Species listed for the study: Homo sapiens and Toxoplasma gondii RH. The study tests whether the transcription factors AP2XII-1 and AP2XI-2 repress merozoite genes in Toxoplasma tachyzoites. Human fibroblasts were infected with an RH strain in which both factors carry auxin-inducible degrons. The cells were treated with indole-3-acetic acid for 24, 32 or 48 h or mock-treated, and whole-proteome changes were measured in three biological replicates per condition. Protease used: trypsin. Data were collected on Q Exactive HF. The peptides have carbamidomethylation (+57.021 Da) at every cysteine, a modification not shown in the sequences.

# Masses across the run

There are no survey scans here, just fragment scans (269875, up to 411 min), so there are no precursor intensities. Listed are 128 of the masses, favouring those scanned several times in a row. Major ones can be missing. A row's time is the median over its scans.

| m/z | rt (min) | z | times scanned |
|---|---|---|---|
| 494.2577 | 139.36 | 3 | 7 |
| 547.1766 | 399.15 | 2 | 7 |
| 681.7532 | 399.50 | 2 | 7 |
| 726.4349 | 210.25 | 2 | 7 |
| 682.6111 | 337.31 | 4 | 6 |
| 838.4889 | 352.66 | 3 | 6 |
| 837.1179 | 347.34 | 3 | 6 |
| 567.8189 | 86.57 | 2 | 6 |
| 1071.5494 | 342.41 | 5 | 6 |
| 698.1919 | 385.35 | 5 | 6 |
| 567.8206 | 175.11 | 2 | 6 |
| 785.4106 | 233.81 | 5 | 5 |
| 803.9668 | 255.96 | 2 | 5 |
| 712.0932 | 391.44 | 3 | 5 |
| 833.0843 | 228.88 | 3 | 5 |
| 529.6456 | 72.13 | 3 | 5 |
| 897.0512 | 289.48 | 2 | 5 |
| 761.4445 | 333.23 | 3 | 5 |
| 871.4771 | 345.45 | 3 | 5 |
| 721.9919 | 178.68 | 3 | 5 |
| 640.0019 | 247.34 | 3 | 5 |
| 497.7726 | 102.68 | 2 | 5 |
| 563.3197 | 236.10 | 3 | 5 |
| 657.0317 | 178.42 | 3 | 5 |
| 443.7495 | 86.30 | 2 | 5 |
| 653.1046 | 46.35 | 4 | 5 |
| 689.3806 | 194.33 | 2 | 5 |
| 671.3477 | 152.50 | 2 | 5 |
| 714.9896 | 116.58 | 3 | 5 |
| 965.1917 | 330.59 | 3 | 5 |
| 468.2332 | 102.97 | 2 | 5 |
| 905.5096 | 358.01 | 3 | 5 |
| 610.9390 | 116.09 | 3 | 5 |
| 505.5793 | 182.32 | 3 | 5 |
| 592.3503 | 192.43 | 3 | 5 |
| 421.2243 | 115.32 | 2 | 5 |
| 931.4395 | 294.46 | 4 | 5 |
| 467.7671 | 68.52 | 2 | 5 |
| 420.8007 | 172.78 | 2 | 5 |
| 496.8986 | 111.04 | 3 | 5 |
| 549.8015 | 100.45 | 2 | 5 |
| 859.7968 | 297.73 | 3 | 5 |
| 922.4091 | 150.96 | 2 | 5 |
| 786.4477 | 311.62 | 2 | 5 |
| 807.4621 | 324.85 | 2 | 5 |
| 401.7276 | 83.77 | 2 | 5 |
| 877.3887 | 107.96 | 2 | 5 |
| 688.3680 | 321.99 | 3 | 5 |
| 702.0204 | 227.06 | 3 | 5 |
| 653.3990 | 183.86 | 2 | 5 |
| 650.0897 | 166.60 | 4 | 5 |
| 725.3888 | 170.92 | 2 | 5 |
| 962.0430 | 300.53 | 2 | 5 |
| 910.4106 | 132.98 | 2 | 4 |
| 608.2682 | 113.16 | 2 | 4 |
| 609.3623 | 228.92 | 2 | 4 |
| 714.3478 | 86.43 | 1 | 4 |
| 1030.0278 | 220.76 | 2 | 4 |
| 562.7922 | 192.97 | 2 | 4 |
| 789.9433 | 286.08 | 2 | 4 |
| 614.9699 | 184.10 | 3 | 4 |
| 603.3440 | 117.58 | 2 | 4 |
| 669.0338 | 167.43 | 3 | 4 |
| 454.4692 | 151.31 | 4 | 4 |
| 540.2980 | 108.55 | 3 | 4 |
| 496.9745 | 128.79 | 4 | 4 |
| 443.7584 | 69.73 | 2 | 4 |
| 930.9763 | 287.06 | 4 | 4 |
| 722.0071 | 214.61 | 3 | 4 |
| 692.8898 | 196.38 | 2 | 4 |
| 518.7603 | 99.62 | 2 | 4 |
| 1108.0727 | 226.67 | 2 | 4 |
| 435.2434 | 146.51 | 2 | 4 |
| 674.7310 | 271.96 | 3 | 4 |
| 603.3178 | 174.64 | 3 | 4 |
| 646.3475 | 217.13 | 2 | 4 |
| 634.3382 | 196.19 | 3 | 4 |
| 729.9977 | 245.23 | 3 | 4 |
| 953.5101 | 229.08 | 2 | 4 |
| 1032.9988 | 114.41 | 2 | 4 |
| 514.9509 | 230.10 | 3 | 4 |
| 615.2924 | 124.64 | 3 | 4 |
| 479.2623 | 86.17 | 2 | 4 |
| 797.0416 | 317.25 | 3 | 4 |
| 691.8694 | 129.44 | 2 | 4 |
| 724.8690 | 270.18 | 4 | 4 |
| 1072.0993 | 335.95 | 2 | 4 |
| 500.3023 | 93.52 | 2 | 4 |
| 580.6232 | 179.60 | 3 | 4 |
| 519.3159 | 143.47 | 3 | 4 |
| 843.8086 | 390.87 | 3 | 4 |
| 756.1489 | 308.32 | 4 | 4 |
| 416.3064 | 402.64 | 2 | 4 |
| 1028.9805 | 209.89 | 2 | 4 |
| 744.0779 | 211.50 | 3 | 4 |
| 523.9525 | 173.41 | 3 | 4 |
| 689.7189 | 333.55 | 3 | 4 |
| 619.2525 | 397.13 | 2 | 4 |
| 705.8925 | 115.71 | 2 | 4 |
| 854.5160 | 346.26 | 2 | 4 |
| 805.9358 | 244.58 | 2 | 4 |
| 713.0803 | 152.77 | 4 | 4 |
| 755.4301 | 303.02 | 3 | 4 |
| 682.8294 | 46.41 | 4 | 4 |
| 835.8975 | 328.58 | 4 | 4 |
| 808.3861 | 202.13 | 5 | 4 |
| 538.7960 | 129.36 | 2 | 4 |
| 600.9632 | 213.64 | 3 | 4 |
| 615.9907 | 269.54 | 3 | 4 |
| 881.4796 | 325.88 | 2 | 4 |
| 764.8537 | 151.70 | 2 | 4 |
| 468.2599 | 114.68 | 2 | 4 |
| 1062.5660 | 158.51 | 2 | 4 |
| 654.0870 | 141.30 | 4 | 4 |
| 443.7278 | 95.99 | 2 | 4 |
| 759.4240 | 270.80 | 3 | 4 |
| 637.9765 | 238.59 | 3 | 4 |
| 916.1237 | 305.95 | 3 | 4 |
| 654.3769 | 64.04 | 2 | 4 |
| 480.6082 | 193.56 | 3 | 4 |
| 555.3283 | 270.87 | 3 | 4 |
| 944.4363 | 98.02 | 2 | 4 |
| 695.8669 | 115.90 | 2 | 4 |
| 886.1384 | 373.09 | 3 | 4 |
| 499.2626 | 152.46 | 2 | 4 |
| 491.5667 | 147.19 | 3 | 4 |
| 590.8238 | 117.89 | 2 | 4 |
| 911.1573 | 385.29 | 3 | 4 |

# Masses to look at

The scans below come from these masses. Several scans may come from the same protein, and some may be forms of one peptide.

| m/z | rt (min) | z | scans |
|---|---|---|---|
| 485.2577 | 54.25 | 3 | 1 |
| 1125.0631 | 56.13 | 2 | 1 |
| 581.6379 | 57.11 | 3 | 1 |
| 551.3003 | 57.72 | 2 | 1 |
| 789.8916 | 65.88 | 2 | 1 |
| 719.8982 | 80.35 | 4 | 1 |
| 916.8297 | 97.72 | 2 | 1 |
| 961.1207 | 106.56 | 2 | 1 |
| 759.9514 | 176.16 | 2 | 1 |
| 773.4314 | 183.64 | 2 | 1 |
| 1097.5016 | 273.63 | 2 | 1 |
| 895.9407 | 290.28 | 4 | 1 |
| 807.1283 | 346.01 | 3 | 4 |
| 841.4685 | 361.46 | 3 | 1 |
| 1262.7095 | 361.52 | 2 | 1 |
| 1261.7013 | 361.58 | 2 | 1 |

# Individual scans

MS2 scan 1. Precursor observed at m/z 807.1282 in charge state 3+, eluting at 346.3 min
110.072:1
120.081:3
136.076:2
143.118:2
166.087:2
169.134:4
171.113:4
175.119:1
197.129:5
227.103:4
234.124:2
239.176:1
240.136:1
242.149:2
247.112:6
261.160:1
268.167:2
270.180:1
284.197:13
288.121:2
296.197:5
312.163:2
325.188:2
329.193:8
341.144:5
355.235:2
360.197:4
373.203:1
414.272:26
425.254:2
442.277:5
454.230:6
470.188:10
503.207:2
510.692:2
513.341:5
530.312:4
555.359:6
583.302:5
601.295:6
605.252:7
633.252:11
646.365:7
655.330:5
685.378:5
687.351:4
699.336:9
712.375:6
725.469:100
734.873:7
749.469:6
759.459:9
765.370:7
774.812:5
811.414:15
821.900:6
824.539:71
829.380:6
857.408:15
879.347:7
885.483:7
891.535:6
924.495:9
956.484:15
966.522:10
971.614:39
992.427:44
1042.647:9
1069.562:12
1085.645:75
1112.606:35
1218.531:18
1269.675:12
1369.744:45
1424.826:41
Likeliest peptide: AVLAPVVSAELGSLFSEHVVPGLK
Confidence: fairly high, 90%
Source protein: Uncharacterized protein (BN1205_070140, A0A125YG06, Toxoplasma gondii)
Peak identities: 414.272 is y4 | 513.341 is y5 | 749.469 is y7 | 1112.606 is y10 | 1369.744 is y13 | 685.378 is y13(2+) | 885.483 is y17(2+) | 171.113 is b2 | 284.197 is b3 | 355.235 is b4 | 143.118 is a2 | 110.072 is H immonium | 120.081 is F immonium

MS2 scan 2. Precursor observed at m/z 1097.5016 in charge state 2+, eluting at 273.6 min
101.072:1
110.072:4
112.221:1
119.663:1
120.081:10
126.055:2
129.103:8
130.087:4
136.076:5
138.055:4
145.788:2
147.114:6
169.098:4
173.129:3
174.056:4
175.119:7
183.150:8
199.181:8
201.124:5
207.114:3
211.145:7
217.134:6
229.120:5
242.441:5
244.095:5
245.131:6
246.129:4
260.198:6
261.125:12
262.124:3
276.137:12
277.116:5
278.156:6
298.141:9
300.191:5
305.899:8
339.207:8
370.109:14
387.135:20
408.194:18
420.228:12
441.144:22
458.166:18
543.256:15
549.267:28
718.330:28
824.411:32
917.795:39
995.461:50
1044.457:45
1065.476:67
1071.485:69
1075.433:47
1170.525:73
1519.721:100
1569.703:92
Likeliest peptide: none found

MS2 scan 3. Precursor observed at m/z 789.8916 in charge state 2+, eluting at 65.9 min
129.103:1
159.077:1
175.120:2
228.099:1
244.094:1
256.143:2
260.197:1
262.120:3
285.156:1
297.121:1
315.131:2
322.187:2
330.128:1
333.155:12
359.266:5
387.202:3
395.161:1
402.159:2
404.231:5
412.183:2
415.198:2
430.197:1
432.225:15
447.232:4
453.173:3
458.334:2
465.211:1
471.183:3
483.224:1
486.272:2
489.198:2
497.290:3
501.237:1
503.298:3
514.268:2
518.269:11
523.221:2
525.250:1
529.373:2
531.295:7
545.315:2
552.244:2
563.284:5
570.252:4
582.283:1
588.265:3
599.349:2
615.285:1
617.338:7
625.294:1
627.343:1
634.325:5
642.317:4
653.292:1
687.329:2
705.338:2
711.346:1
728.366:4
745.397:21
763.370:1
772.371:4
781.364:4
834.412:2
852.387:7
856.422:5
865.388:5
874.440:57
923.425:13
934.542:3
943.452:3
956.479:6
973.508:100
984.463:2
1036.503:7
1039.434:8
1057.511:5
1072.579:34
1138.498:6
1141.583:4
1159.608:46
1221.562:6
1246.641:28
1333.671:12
Likeliest peptide: SASSSSVVEQVANASR
Confidence: high, 99%
Source protein: Uncharacterized protein (BN1205_070140, A0A125YG06, Toxoplasma gondii)
Peak identities: 175.120 is y1 | 447.232 is y4 | 518.269 is y5 | 617.338 is y6 | 745.397 is y7 | 874.440 is y8 | 973.508 is y9 | 1072.579 is y10 | 1159.608 is y11 | 1246.641 is y12 | 1333.671 is y13 | 159.077 is b2 | 705.338 is b8 | 728.366 is y7-NH3 | 856.422 is y8-H2O | 956.479 is y9-NH3 | 228.099 is b3-H2O | 315.131 is b4-H2O | 402.159 is b5-H2O | 489.198 is b6-H2O | 588.265 is b7-H2O | 687.329 is b8-H2O | 285.156 is VAN internal

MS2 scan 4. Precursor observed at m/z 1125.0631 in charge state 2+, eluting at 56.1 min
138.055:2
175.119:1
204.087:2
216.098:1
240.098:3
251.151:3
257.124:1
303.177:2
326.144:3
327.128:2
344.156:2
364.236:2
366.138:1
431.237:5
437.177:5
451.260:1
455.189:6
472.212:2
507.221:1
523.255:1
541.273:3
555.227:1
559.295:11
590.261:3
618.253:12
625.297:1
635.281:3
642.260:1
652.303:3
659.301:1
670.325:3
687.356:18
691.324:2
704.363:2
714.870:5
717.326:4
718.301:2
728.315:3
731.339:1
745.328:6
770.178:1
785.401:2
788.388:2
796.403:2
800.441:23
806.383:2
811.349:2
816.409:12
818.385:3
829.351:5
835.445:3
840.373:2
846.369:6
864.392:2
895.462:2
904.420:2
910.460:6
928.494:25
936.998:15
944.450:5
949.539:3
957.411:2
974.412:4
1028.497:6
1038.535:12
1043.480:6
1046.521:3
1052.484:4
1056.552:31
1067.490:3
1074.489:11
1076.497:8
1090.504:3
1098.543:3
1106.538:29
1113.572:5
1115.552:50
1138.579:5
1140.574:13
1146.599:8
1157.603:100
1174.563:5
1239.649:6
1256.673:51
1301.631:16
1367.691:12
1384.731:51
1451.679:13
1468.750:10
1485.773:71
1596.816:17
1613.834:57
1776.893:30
Likeliest peptide: QQSQYQTQVTQQLQQQQR at M+1
Confidence: high, 99%
Source protein: Uncharacterized protein (BN1205_070140, A0A125YG06, Toxoplasma gondii)
Peak identities: 175.119 is y1 | 303.177 is y2 | 431.237 is y3 | 559.295 is y4 | 687.356 is y5 | 800.441 is y6 | 928.494 is y7 | 1056.552 is y8 | 1157.603 is y9 | 1256.673 is y10 | 1384.731 is y11 | 1485.773 is y12 | 1613.834 is y13 | 1776.893 is y14 | 257.124 is b2 | 344.156 is b3 | 472.212 is b4 | 635.281 is b5 | 864.392 is b7 | 670.325 is y5-NH3 | 1140.574 is y9-NH3 | 1239.649 is y10-NH3 | 1367.691 is y11-NH3 | 1468.750 is y12-NH3 | 1596.816 is y13-NH3 | 240.098 is b2-NH3 | 326.144 is b3-H2O | 327.128 is b3-NH3 | 455.189 is b4-NH3 | 618.253 is b5-NH3 | 745.328 is b6-H2O | 846.369 is b7-H2O | 1074.489 is b9-NH3 | 1174.563 is b10-H2O | 1115.552 is p-H2O(2+) | 216.098 is QS internal | 507.221 is QSQY internal

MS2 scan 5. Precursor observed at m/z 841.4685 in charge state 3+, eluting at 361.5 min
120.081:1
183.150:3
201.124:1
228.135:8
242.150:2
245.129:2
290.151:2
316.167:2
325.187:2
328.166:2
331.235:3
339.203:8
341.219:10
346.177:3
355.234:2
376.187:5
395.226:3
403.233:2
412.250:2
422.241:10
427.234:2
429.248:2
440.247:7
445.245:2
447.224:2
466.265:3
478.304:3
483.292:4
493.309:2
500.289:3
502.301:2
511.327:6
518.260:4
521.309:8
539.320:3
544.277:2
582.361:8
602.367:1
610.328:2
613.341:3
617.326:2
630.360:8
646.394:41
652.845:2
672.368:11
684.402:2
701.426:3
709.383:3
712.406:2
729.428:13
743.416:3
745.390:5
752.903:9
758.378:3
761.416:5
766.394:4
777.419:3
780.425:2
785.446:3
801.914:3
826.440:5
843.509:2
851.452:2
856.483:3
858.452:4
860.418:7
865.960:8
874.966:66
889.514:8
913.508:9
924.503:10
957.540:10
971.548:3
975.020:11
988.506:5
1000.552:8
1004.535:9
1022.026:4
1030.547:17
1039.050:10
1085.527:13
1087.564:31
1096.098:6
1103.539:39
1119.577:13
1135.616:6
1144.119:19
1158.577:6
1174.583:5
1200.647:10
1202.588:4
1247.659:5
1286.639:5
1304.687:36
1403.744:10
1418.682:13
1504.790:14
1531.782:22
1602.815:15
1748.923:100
Likeliest peptide: SLAPELAAQVAASLISSGALPSEALR
Confidence: fairly high, 90%
Source protein: Uncharacterized protein (BN1205_070140, A0A125YG06, Toxoplasma gondii)
Peak identities: 672.368 is y6 | 785.446 is y7 | 856.483 is y8 | 913.508 is y9 | 1000.552 is y10 | 1087.564 is y11 | 1200.647 is y12 | 201.124 is b2
Apparently also in the isolation window: VQLVAAFLDLPLQTVPFTVGKDDKDPAFLAK, 4+, precursor 839.97. Ions: 228.135 is b2 | 331.235 is y3 | 341.219 is b3 | 478.304 is y4 | 582.361 is b6 | 646.394 is y6 | 729.428 is b7 | 761.416 is y7 | 889.514 is y8 | 957.540 is b9 | 1004.535 is y9 | 1247.659 is y11 | 1304.687 is y12 | 1403.744 is y13 | 1504.790 is y14 | 1748.923 is y16

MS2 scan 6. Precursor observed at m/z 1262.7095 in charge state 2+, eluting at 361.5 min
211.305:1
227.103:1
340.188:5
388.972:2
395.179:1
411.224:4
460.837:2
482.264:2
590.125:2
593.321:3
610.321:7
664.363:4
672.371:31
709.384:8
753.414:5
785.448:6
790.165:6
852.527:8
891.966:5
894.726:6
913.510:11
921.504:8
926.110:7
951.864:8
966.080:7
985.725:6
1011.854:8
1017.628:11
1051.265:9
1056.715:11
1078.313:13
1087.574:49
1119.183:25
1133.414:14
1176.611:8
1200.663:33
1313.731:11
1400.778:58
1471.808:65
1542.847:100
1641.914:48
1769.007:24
Likeliest peptide: SLAPELAAQVAASLISSGALPSEALR at M+2
Confidence: fairly high, 90%
Source protein: Uncharacterized protein (BN1205_070140, A0A125YG06, Toxoplasma gondii)
Peak identities: 672.371 is y6 | 785.448 is y7 | 913.510 is y9 | 1087.574 is y11 | 1200.663 is y12 | 1313.731 is y13 | 1400.778 is y14 | 1471.808 is y15 | 1542.847 is y16 | 1641.914 is y17 | 753.414 is b8 | 593.321 is b6-H2O | 664.363 is b7-H2O | 227.103 is PE internal | 340.188 is PEL internal | 411.224 is LAPE internal | 482.264 is PELAA internal | 610.321 is PELAAQ internal

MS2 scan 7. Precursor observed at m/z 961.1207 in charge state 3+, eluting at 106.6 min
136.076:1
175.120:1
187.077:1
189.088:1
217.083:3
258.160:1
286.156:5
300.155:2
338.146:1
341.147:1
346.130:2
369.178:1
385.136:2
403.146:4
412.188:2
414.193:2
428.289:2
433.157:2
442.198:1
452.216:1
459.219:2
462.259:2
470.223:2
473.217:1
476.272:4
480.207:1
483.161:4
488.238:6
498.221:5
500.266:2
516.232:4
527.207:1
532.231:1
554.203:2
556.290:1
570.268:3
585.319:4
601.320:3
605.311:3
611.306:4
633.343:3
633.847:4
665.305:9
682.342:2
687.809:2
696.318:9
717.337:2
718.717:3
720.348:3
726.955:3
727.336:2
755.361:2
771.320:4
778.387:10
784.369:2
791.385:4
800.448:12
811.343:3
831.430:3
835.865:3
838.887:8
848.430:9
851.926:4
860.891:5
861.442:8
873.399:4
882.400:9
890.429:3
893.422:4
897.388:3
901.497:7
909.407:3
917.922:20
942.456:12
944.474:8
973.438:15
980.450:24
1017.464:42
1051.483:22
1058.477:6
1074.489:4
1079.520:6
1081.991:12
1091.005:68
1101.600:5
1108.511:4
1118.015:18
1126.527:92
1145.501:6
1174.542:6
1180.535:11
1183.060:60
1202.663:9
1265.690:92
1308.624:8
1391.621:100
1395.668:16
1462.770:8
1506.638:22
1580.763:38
Likeliest peptide: SEEGLLAFAQASGSHSETTEKDETVEK at M+1
Confidence: high, 99%
Source protein: Uncharacterized protein (BN1205_070140, A0A125YG06, Toxoplasma gondii)
Peak identities: 476.272 is y4 | 605.311 is y5 | 720.348 is y6 | 848.430 is y7 | 1308.624 is y11 | 1395.668 is y12 | 838.887 is y15(2+) | 882.400 is y16(2+) | 917.922 is y17(2+) | 1017.464 is y19(2+) | 1091.005 is y20(2+) | 1126.527 is y21(2+) | 1183.060 is y22(2+) | 217.083 is b2 | 346.130 is b3 | 403.146 is b4 | 516.232 is b5 | 873.399 is y16-H2O(2+) | 909.407 is y17-NH3(2+) | 973.438 is y18-NH3(2+) | 1081.991 is y20-H2O(2+) | 1118.015 is y21-NH3(2+) | 1174.542 is y22-NH3(2+) | 385.136 is b4-H2O | 498.221 is b5-H2O | 611.306 is b6-H2O | 682.342 is b7-H2O | 189.088 is a2 | 488.238 is a5 | 300.155 is EGL internal

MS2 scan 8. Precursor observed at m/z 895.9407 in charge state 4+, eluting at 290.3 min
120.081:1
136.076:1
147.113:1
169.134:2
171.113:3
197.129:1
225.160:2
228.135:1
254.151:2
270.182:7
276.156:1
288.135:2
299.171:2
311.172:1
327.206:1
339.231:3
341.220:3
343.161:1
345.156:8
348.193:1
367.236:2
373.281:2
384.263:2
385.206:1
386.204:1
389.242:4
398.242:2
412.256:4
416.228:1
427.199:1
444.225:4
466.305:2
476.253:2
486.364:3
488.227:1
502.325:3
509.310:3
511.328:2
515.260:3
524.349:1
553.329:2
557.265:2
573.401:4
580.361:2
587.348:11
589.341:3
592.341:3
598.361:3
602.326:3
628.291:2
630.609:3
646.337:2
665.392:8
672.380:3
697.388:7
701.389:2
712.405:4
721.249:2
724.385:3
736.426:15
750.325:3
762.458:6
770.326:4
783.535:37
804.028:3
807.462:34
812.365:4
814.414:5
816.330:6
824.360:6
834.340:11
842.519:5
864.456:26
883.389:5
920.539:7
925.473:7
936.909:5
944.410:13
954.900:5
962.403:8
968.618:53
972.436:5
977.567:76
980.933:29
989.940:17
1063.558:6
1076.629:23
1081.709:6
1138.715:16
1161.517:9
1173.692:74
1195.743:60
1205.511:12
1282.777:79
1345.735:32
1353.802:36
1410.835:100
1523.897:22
Likeliest peptide: ESGYM[+15.9949]HIQCTKPDTVGSALNDSPVGLAAYILEK
Confidence: fairly high, 90%
Source protein: Epoxide hydrolase 1 (EPHX1, P07099, Homo sapiens)
Peak identities: 147.113 is y1 | 276.156 is y2 | 389.242 is y3 | 502.325 is y4 | 665.392 is y5 | 736.426 is y6 | 807.462 is y7 | 920.539 is y8 | 977.567 is y9 | 1076.629 is y10 | 1173.692 is y11 | 587.348 is y11(2+) | 834.340 is b7 | 962.403 is b8 | 989.940 is b18(2+) | 816.330 is b7-H2O | 980.933 is b18-H2O(2+) | 254.151 is PVG internal | 270.182 is VGL internal | 299.171 is ALN internal | 341.220 is VGLA internal | 343.161 is LND internal | 348.193 is AYI internal | 367.236 is PVGL internal | 386.204 is SALN internal | 509.310 is PVGLAA internal | 136.076 is Y immonium

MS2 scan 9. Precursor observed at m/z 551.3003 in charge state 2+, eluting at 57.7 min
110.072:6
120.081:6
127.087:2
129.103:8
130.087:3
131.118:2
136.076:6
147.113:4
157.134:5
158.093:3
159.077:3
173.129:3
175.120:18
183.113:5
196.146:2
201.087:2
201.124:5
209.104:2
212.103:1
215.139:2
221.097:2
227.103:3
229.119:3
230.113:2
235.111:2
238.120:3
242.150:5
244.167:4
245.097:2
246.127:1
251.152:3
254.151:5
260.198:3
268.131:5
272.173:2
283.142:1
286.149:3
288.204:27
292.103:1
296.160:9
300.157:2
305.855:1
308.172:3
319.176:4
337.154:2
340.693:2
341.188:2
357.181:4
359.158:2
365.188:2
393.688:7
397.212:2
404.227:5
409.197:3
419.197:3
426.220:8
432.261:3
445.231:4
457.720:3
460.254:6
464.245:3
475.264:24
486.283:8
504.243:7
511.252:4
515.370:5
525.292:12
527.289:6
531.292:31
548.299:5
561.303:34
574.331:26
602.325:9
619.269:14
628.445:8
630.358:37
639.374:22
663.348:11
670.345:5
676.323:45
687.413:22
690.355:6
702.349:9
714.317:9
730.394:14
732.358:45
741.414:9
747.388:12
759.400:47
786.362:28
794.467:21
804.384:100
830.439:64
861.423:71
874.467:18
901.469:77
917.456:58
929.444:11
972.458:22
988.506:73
Likeliest peptide: LSAAEVAAVDR
Confidence: high, 99%
Source protein: Uncharacterized protein (BN1205_070140, A0A125YG06, Toxoplasma gondii)
Peak identities: 175.120 is y1 | 460.254 is y4 | 531.292 is y5 | 630.358 is y6 | 759.400 is y7 | 830.439 is y8 | 901.469 is y9 | 988.506 is y10 | 201.124 is b2 | 158.093 is y1-NH3 | 183.113 is b2-H2O | 254.151 is b3-H2O | 173.129 is a2 | 244.167 is a3 | 212.103 is SAA-H2O internal | 230.113 is SAA internal | 242.150 is VAA internal | 300.157 is AEV internal | 357.181 is AAVD internal | 359.158 is SAAE internal

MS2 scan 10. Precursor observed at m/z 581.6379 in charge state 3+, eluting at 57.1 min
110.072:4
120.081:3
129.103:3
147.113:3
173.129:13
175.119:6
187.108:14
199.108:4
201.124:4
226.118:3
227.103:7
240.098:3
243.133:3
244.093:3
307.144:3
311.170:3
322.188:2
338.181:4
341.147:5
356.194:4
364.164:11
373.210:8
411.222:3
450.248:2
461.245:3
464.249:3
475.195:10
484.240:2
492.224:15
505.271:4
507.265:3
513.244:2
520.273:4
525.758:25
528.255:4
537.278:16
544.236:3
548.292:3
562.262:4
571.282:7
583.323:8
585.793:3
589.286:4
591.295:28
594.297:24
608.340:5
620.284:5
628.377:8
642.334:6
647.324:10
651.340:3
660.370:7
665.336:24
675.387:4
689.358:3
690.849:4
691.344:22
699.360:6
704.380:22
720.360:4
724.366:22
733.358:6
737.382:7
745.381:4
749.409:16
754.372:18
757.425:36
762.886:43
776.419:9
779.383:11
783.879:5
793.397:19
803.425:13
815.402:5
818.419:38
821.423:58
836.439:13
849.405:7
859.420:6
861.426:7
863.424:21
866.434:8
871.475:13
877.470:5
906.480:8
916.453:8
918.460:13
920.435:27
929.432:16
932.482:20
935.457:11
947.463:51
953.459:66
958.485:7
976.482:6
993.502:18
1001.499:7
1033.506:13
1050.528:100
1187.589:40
Likeliest peptide: SIQQVHGSLQQSFQR
Confidence: high, 98%
Source protein: Uncharacterized protein (BN1205_070140, A0A125YG06, Toxoplasma gondii)
Peak identities: 175.119 is y1 | 450.248 is y3 | 537.278 is y4 | 665.336 is y5 | 793.397 is y6 | 906.480 is y7 | 993.502 is y8 | 1050.528 is y9 | 1187.589 is y10 | 594.297 is y10(2+) | 201.124 is b2 | 647.324 is b12(2+) | 976.482 is y8-NH3 | 1033.506 is y9-NH3 | 585.793 is y10-NH3(2+) | 699.360 is y12-NH3(2+) | 762.886 is y13-H2O(2+) | 311.170 is b3-H2O | 338.181 is b6-H2O(2+) | 733.358 is b7-NH3 | 932.482 is b9-H2O | 173.129 is a2 | 356.194 is QQV internal | 110.072 is H immonium | 120.081 is F immonium
Apparently also in the isolation window: DVENLVQGCK, 2+, precursor 581.28. Ions: 147.113 is y1 | 307.144 is y2 | 364.164 is y3 | 492.224 is y4 | 591.295 is y5 | 704.380 is y6 | 818.419 is y7 | 947.463 is y8

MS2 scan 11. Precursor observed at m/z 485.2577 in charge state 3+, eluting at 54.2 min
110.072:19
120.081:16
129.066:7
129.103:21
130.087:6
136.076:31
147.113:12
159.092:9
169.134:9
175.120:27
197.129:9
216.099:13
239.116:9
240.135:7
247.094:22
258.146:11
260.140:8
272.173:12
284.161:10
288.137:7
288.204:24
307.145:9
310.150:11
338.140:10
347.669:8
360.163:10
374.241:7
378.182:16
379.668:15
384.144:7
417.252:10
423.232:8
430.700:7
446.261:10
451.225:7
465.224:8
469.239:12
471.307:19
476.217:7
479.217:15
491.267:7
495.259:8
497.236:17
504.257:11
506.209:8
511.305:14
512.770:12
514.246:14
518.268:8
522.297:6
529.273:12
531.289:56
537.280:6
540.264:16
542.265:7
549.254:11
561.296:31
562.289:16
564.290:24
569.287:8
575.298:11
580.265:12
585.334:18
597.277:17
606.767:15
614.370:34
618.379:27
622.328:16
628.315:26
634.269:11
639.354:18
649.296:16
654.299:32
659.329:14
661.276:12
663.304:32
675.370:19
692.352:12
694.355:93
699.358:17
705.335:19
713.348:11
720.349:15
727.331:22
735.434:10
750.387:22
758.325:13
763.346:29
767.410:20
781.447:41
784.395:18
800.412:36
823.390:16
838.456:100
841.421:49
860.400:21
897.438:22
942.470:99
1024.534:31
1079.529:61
Likeliest peptide: TNLTWAQQHVQK
Confidence: high, 99%
Source protein: Uncharacterized protein (BN1205_070140, A0A125YG06, Toxoplasma gondii)
Peak identities: 147.113 is y1 | 374.241 is y3 | 511.305 is y4 | 639.354 is y5 | 838.456 is y7 | 1024.534 is y8 | 512.770 is y8(2+) | 216.099 is b2 | 129.103 is y1-H2O | 130.087 is y1-NH3 | 258.146 is y2-NH3 | 622.328 is y5-NH3 | 750.387 is y6-NH3 | 504.257 is y8-NH3(2+) | 110.072 is H immonium | 159.092 is W immonium

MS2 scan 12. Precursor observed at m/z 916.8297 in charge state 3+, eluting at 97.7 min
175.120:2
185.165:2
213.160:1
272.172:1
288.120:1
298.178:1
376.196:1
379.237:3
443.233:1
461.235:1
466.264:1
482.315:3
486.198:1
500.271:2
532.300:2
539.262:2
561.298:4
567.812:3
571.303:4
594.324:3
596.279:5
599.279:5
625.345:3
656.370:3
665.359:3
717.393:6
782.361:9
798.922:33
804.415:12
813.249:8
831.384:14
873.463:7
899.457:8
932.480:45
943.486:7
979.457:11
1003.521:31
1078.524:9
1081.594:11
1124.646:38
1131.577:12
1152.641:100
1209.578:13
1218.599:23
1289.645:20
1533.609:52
Likeliest peptide: SEALVRPAAVSAPPLASQAGASGVSTTPR
Confidence: high, 99%
Source protein: Uncharacterized protein (BN1205_070140, A0A125YG06, Toxoplasma gondii)
Peak identities: 175.120 is y1 | 272.172 is y2 | 561.298 is y5 | 717.393 is y7 | 804.415 is y8 | 932.480 is y10 | 1003.521 is y11 | 1131.577 is y12 | 1218.599 is y13 | 1289.645 is y14 | 798.922 is y17(2+) | 288.120 is b3 | 500.271 is b5 | 656.370 is b6 | 1081.594 is b11 | 1152.641 is b12 | 625.345 is b13(2+) | 532.300 is b11-H2O(2+) | 567.812 is b12-H2O(2+) | 665.359 is b14-NH3(2+) | 1124.646 is a12 | 185.165 is LV-CO internal | 213.160 is LV internal | 379.237 is APPL internal | 466.264 is PPLAS internal | 594.324 is PPLASQ internal

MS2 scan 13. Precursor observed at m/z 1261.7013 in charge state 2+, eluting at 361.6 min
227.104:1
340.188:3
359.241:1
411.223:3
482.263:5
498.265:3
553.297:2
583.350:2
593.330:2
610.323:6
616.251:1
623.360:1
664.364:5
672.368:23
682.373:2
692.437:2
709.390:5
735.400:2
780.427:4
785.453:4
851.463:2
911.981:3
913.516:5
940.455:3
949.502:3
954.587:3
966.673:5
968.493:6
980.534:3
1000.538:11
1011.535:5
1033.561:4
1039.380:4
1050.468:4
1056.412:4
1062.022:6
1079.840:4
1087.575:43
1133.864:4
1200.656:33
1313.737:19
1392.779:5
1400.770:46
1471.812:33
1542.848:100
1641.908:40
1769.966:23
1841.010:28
Same neutral mass as scan 5, in a different charge state and at about the same time. Shared peaks include that scan's y6, y7, y9, y10, y11 and y12.
Likeliest peptide: SLAPELAAQVAASLISSGALPSEALR
Confidence: high, 99%
Source protein: Uncharacterized protein (BN1205_070140, A0A125YG06, Toxoplasma gondii)
Peak identities: 359.241 is y3 | 672.368 is y6 | 785.453 is y7 | 913.516 is y9 | 1000.538 is y10 | 1087.575 is y11 | 1200.656 is y12 | 1313.737 is y13 | 1400.770 is y14 | 1471.812 is y15 | 1542.848 is y16 | 1641.908 is y17 | 1769.966 is y18 | 1841.010 is y19 | 682.373 is b7 | 980.534 is b10 | 593.330 is b6-H2O | 664.364 is b7-H2O | 735.400 is b8-H2O | 1033.561 is b11-H2O | 227.104 is PE internal | 340.188 is PEL internal | 411.223 is LAPE internal | 482.263 is PELAA internal | 610.323 is PELAAQ internal

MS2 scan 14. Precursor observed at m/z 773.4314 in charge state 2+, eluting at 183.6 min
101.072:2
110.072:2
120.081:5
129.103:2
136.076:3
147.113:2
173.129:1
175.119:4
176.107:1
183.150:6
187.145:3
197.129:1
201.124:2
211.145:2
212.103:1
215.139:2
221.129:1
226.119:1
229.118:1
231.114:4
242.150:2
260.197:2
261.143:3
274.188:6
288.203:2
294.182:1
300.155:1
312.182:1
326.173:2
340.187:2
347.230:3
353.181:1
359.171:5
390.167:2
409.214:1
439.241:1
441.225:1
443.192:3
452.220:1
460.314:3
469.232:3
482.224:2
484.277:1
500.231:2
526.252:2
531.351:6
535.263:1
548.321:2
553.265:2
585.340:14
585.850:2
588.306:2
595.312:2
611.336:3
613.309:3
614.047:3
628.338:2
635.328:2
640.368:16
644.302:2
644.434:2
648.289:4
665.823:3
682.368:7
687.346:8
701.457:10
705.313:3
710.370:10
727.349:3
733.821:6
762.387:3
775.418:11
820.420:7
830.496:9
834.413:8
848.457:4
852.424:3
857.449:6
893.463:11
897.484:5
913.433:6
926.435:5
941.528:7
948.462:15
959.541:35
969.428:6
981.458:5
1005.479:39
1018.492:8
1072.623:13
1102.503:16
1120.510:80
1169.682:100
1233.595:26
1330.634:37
Likeliest peptide: FTQPIEEGLALSLK
Confidence: high, 99%
Source protein: Uncharacterized protein (BN1205_070140, A0A125YG06, Toxoplasma gondii)
Peak identities: 147.113 is y1 | 260.197 is y2 | 347.230 is y3 | 460.314 is y4 | 531.351 is y5 | 644.434 is y6 | 701.457 is y7 | 830.496 is y8 | 959.541 is y9 | 1072.623 is y10 | 1169.682 is y11 | 585.340 is y11(2+) | 129.103 is y1-H2O | 941.528 is y9-H2O | 640.368 is y12-H2O(2+) | 231.114 is b2-H2O | 359.171 is b3-H2O | 221.129 is a2 | 242.150 is GLA internal | 300.155 is EGL internal | 340.187 is PIE internal | 469.232 is PIEE internal | 526.252 is PIEEG internal | 101.072 is Q immonium | 120.081 is F immonium
Apparently also in the isolation window: TIPIDGNFFTYTR, 2+, precursor 772.89. Ions: 175.119 is y1 | 215.139 is b2 | 687.346 is y5 | 834.413 is y6 | 948.462 is y7 | 1005.479 is y8 | 1120.510 is y9 | 1233.595 is y10

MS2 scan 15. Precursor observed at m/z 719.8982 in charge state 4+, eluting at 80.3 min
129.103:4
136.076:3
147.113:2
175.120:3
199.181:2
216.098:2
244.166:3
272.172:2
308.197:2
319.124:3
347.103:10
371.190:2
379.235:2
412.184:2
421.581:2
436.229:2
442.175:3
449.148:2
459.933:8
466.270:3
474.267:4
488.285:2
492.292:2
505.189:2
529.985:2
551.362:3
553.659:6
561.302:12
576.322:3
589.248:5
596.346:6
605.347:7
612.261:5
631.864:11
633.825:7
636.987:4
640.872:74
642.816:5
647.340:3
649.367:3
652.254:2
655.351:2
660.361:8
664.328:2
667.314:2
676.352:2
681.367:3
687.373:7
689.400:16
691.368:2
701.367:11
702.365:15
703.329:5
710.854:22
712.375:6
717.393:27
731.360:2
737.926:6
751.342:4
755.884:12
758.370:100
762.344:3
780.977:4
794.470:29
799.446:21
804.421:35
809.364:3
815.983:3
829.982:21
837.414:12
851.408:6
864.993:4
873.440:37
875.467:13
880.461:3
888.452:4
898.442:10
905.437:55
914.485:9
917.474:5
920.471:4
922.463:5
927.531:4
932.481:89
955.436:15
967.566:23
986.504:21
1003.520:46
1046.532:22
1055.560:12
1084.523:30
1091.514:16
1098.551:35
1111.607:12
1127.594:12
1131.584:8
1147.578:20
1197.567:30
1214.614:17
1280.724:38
Against scan 12, the neutral mass is about 128.10 Da heavier. Shared peaks include scan 12's y1, y2, y5, y7, y8, y10, y11 and y12. Shifted by that mass, divided by the ion's charge: scan 12's b12 to 1280.724 (b13 here), b13(2+) to 689.400 (b14(2+) here).
Likeliest peptide: KSEALVRPAAVSAPPLASQAGASGVSTTPR
Confidence: high, 99%
Source protein: Uncharacterized protein (BN1205_070140, A0A125YG06, Toxoplasma gondii)
Peak identities: 175.120 is y1 | 272.172 is y2 | 474.267 is y4 | 561.302 is y5 | 660.361 is y6 | 717.393 is y7 | 804.421 is y8 | 875.467 is y9 | 932.481 is y10 | 1003.520 is y11 | 1131.584 is y12 | 605.347 is b12(2+) | 1280.724 is b13 | 640.872 is b13(2+) | 689.400 is b14(2+) | 459.933 is b14(3+) | 737.926 is b15(2+) | 492.292 is b15(3+) | 794.470 is b16(2+) | 529.985 is b16(3+) | 829.982 is b17(2+) | 553.659 is b17(3+) | 914.485 is y10-H2O | 986.504 is y11-NH3 | 596.346 is b12-H2O(2+) | 631.864 is b13-H2O(2+) | 864.993 is b18-NH3(2+) | 216.098 is SQ internal | 308.197 is PPL internal | 379.235 is APPL internal | 466.270 is PPLAS internal
Apparently also in the isolation window: ADCWFPAQDEAK, 2+, precursor 719.31. Ions: 147.113 is y1 | 347.103 is b3 | 758.370 is y7 | 905.437 is y8 | 1091.514 is y9

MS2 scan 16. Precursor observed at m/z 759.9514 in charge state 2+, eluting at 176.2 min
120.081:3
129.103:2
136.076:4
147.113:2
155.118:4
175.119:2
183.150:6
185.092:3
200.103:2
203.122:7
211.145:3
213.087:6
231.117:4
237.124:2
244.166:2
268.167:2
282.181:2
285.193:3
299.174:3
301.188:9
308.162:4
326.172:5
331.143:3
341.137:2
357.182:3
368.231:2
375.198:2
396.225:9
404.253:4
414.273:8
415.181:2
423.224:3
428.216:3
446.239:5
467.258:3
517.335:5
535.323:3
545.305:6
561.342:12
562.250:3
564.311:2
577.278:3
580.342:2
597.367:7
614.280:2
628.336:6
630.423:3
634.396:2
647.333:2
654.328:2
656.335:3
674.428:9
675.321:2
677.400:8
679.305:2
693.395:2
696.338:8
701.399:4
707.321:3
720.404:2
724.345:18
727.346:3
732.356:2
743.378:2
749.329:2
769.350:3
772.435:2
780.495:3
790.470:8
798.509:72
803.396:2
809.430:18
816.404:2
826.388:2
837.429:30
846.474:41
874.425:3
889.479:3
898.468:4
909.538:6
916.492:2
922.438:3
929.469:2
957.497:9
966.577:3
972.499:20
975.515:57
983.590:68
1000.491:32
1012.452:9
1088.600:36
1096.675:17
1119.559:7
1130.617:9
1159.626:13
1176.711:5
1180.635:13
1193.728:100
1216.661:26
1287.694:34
Likeliest peptide: DPLPIGQPALLGTVK
Confidence: high, 99%
Source protein: Uncharacterized protein (BN1205_070140, A0A125YG06, Toxoplasma gondii)
Peak identities: 147.113 is y1 | 404.253 is y4 | 517.335 is y5 | 630.423 is y6 | 798.509 is y8 | 983.590 is y10 | 1096.675 is y11 | 1193.728 is y12 | 597.367 is y12(2+) | 213.087 is b2 | 326.172 is b3 | 423.224 is b4 | 889.479 is b9 | 129.103 is y1-H2O | 780.495 is y8-H2O | 909.538 is y9-NH3 | 1176.711 is y12-NH3 | 308.162 is b3-H2O | 185.092 is a2 | 268.167 is PIG internal | 282.181 is PAL internal | 299.174 is IGQ internal | 396.225 is PIGQ internal | 564.311 is PIGQPA internal
Apparently also in the isolation window: VMAGALEGDLFIGPK, 2+, precursor 759.41. Ions: 231.117 is b2 | 244.166 is y2 | 301.188 is y3 | 414.273 is y4 | 561.342 is y5 | 674.428 is y6 | 846.474 is y8 | 975.515 is y9 | 1088.600 is y10 | 1216.661 is y12 | 1287.694 is y13

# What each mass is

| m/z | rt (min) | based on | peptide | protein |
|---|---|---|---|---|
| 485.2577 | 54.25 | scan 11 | TNLTWAQQHVQK | Uncharacterized protein (A0A125YG06) |
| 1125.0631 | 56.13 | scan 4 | QQSQYQTQVTQQLQQQQR at M+1 | Uncharacterized protein (A0A125YG06) |
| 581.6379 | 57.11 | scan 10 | SIQQVHGSLQQSFQR | Uncharacterized protein (A0A125YG06) |
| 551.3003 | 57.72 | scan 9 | LSAAEVAAVDR | Uncharacterized protein (A0A125YG06) |
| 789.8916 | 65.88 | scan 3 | SASSSSVVEQVANASR | Uncharacterized protein (A0A125YG06) |
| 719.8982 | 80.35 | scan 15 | KSEALVRPAAVSAPPLASQAGASGVSTTPR | Uncharacterized protein (A0A125YG06) |
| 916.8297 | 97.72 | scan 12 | SEALVRPAAVSAPPLASQAGASGVSTTPR | Uncharacterized protein (A0A125YG06) |
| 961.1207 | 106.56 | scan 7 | SEEGLLAFAQASGSHSETTEKDETVEK at M+1 | Uncharacterized protein (A0A125YG06) |
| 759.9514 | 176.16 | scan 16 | DPLPIGQPALLGTVK | Uncharacterized protein (A0A125YG06) |
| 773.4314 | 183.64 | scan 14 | FTQPIEEGLALSLK | Uncharacterized protein (A0A125YG06) |
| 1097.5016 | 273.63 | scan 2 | unknown | - |
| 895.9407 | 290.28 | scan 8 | ESGYM[+15.9949]HIQCTKPDTVGSALNDSPVGLAAYILEK | EPHX1 |
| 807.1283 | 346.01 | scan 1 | AVLAPVVSAELGSLFSEHVVPGLK | Uncharacterized protein (A0A125YG06) |
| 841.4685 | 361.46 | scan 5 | SLAPELAAQVAASLISSGALPSEALR | Uncharacterized protein (A0A125YG06) |
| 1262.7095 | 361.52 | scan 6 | SLAPELAAQVAASLISSGALPSEALR at M+2 | Uncharacterized protein (A0A125YG06) |
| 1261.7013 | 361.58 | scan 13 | SLAPELAAQVAASLISSGALPSEALR | Uncharacterized protein (A0A125YG06) |

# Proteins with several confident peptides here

- Scans 1, 3, 4, 5, 6, 7, 9, 10, 11, 12, 13, 14, 15 and 16: 12 peptides of Uncharacterized protein (BN1205_070140, A0A125YG06, Toxoplasma gondii). These scans cover residues 1084-1099, 1109-1138, 1372-1398, 1418-1443, 1466-1489, 1513-1538, 1598-1615, 1780-1794, 1847-1858 and 1865-1878 of its 1893 residues.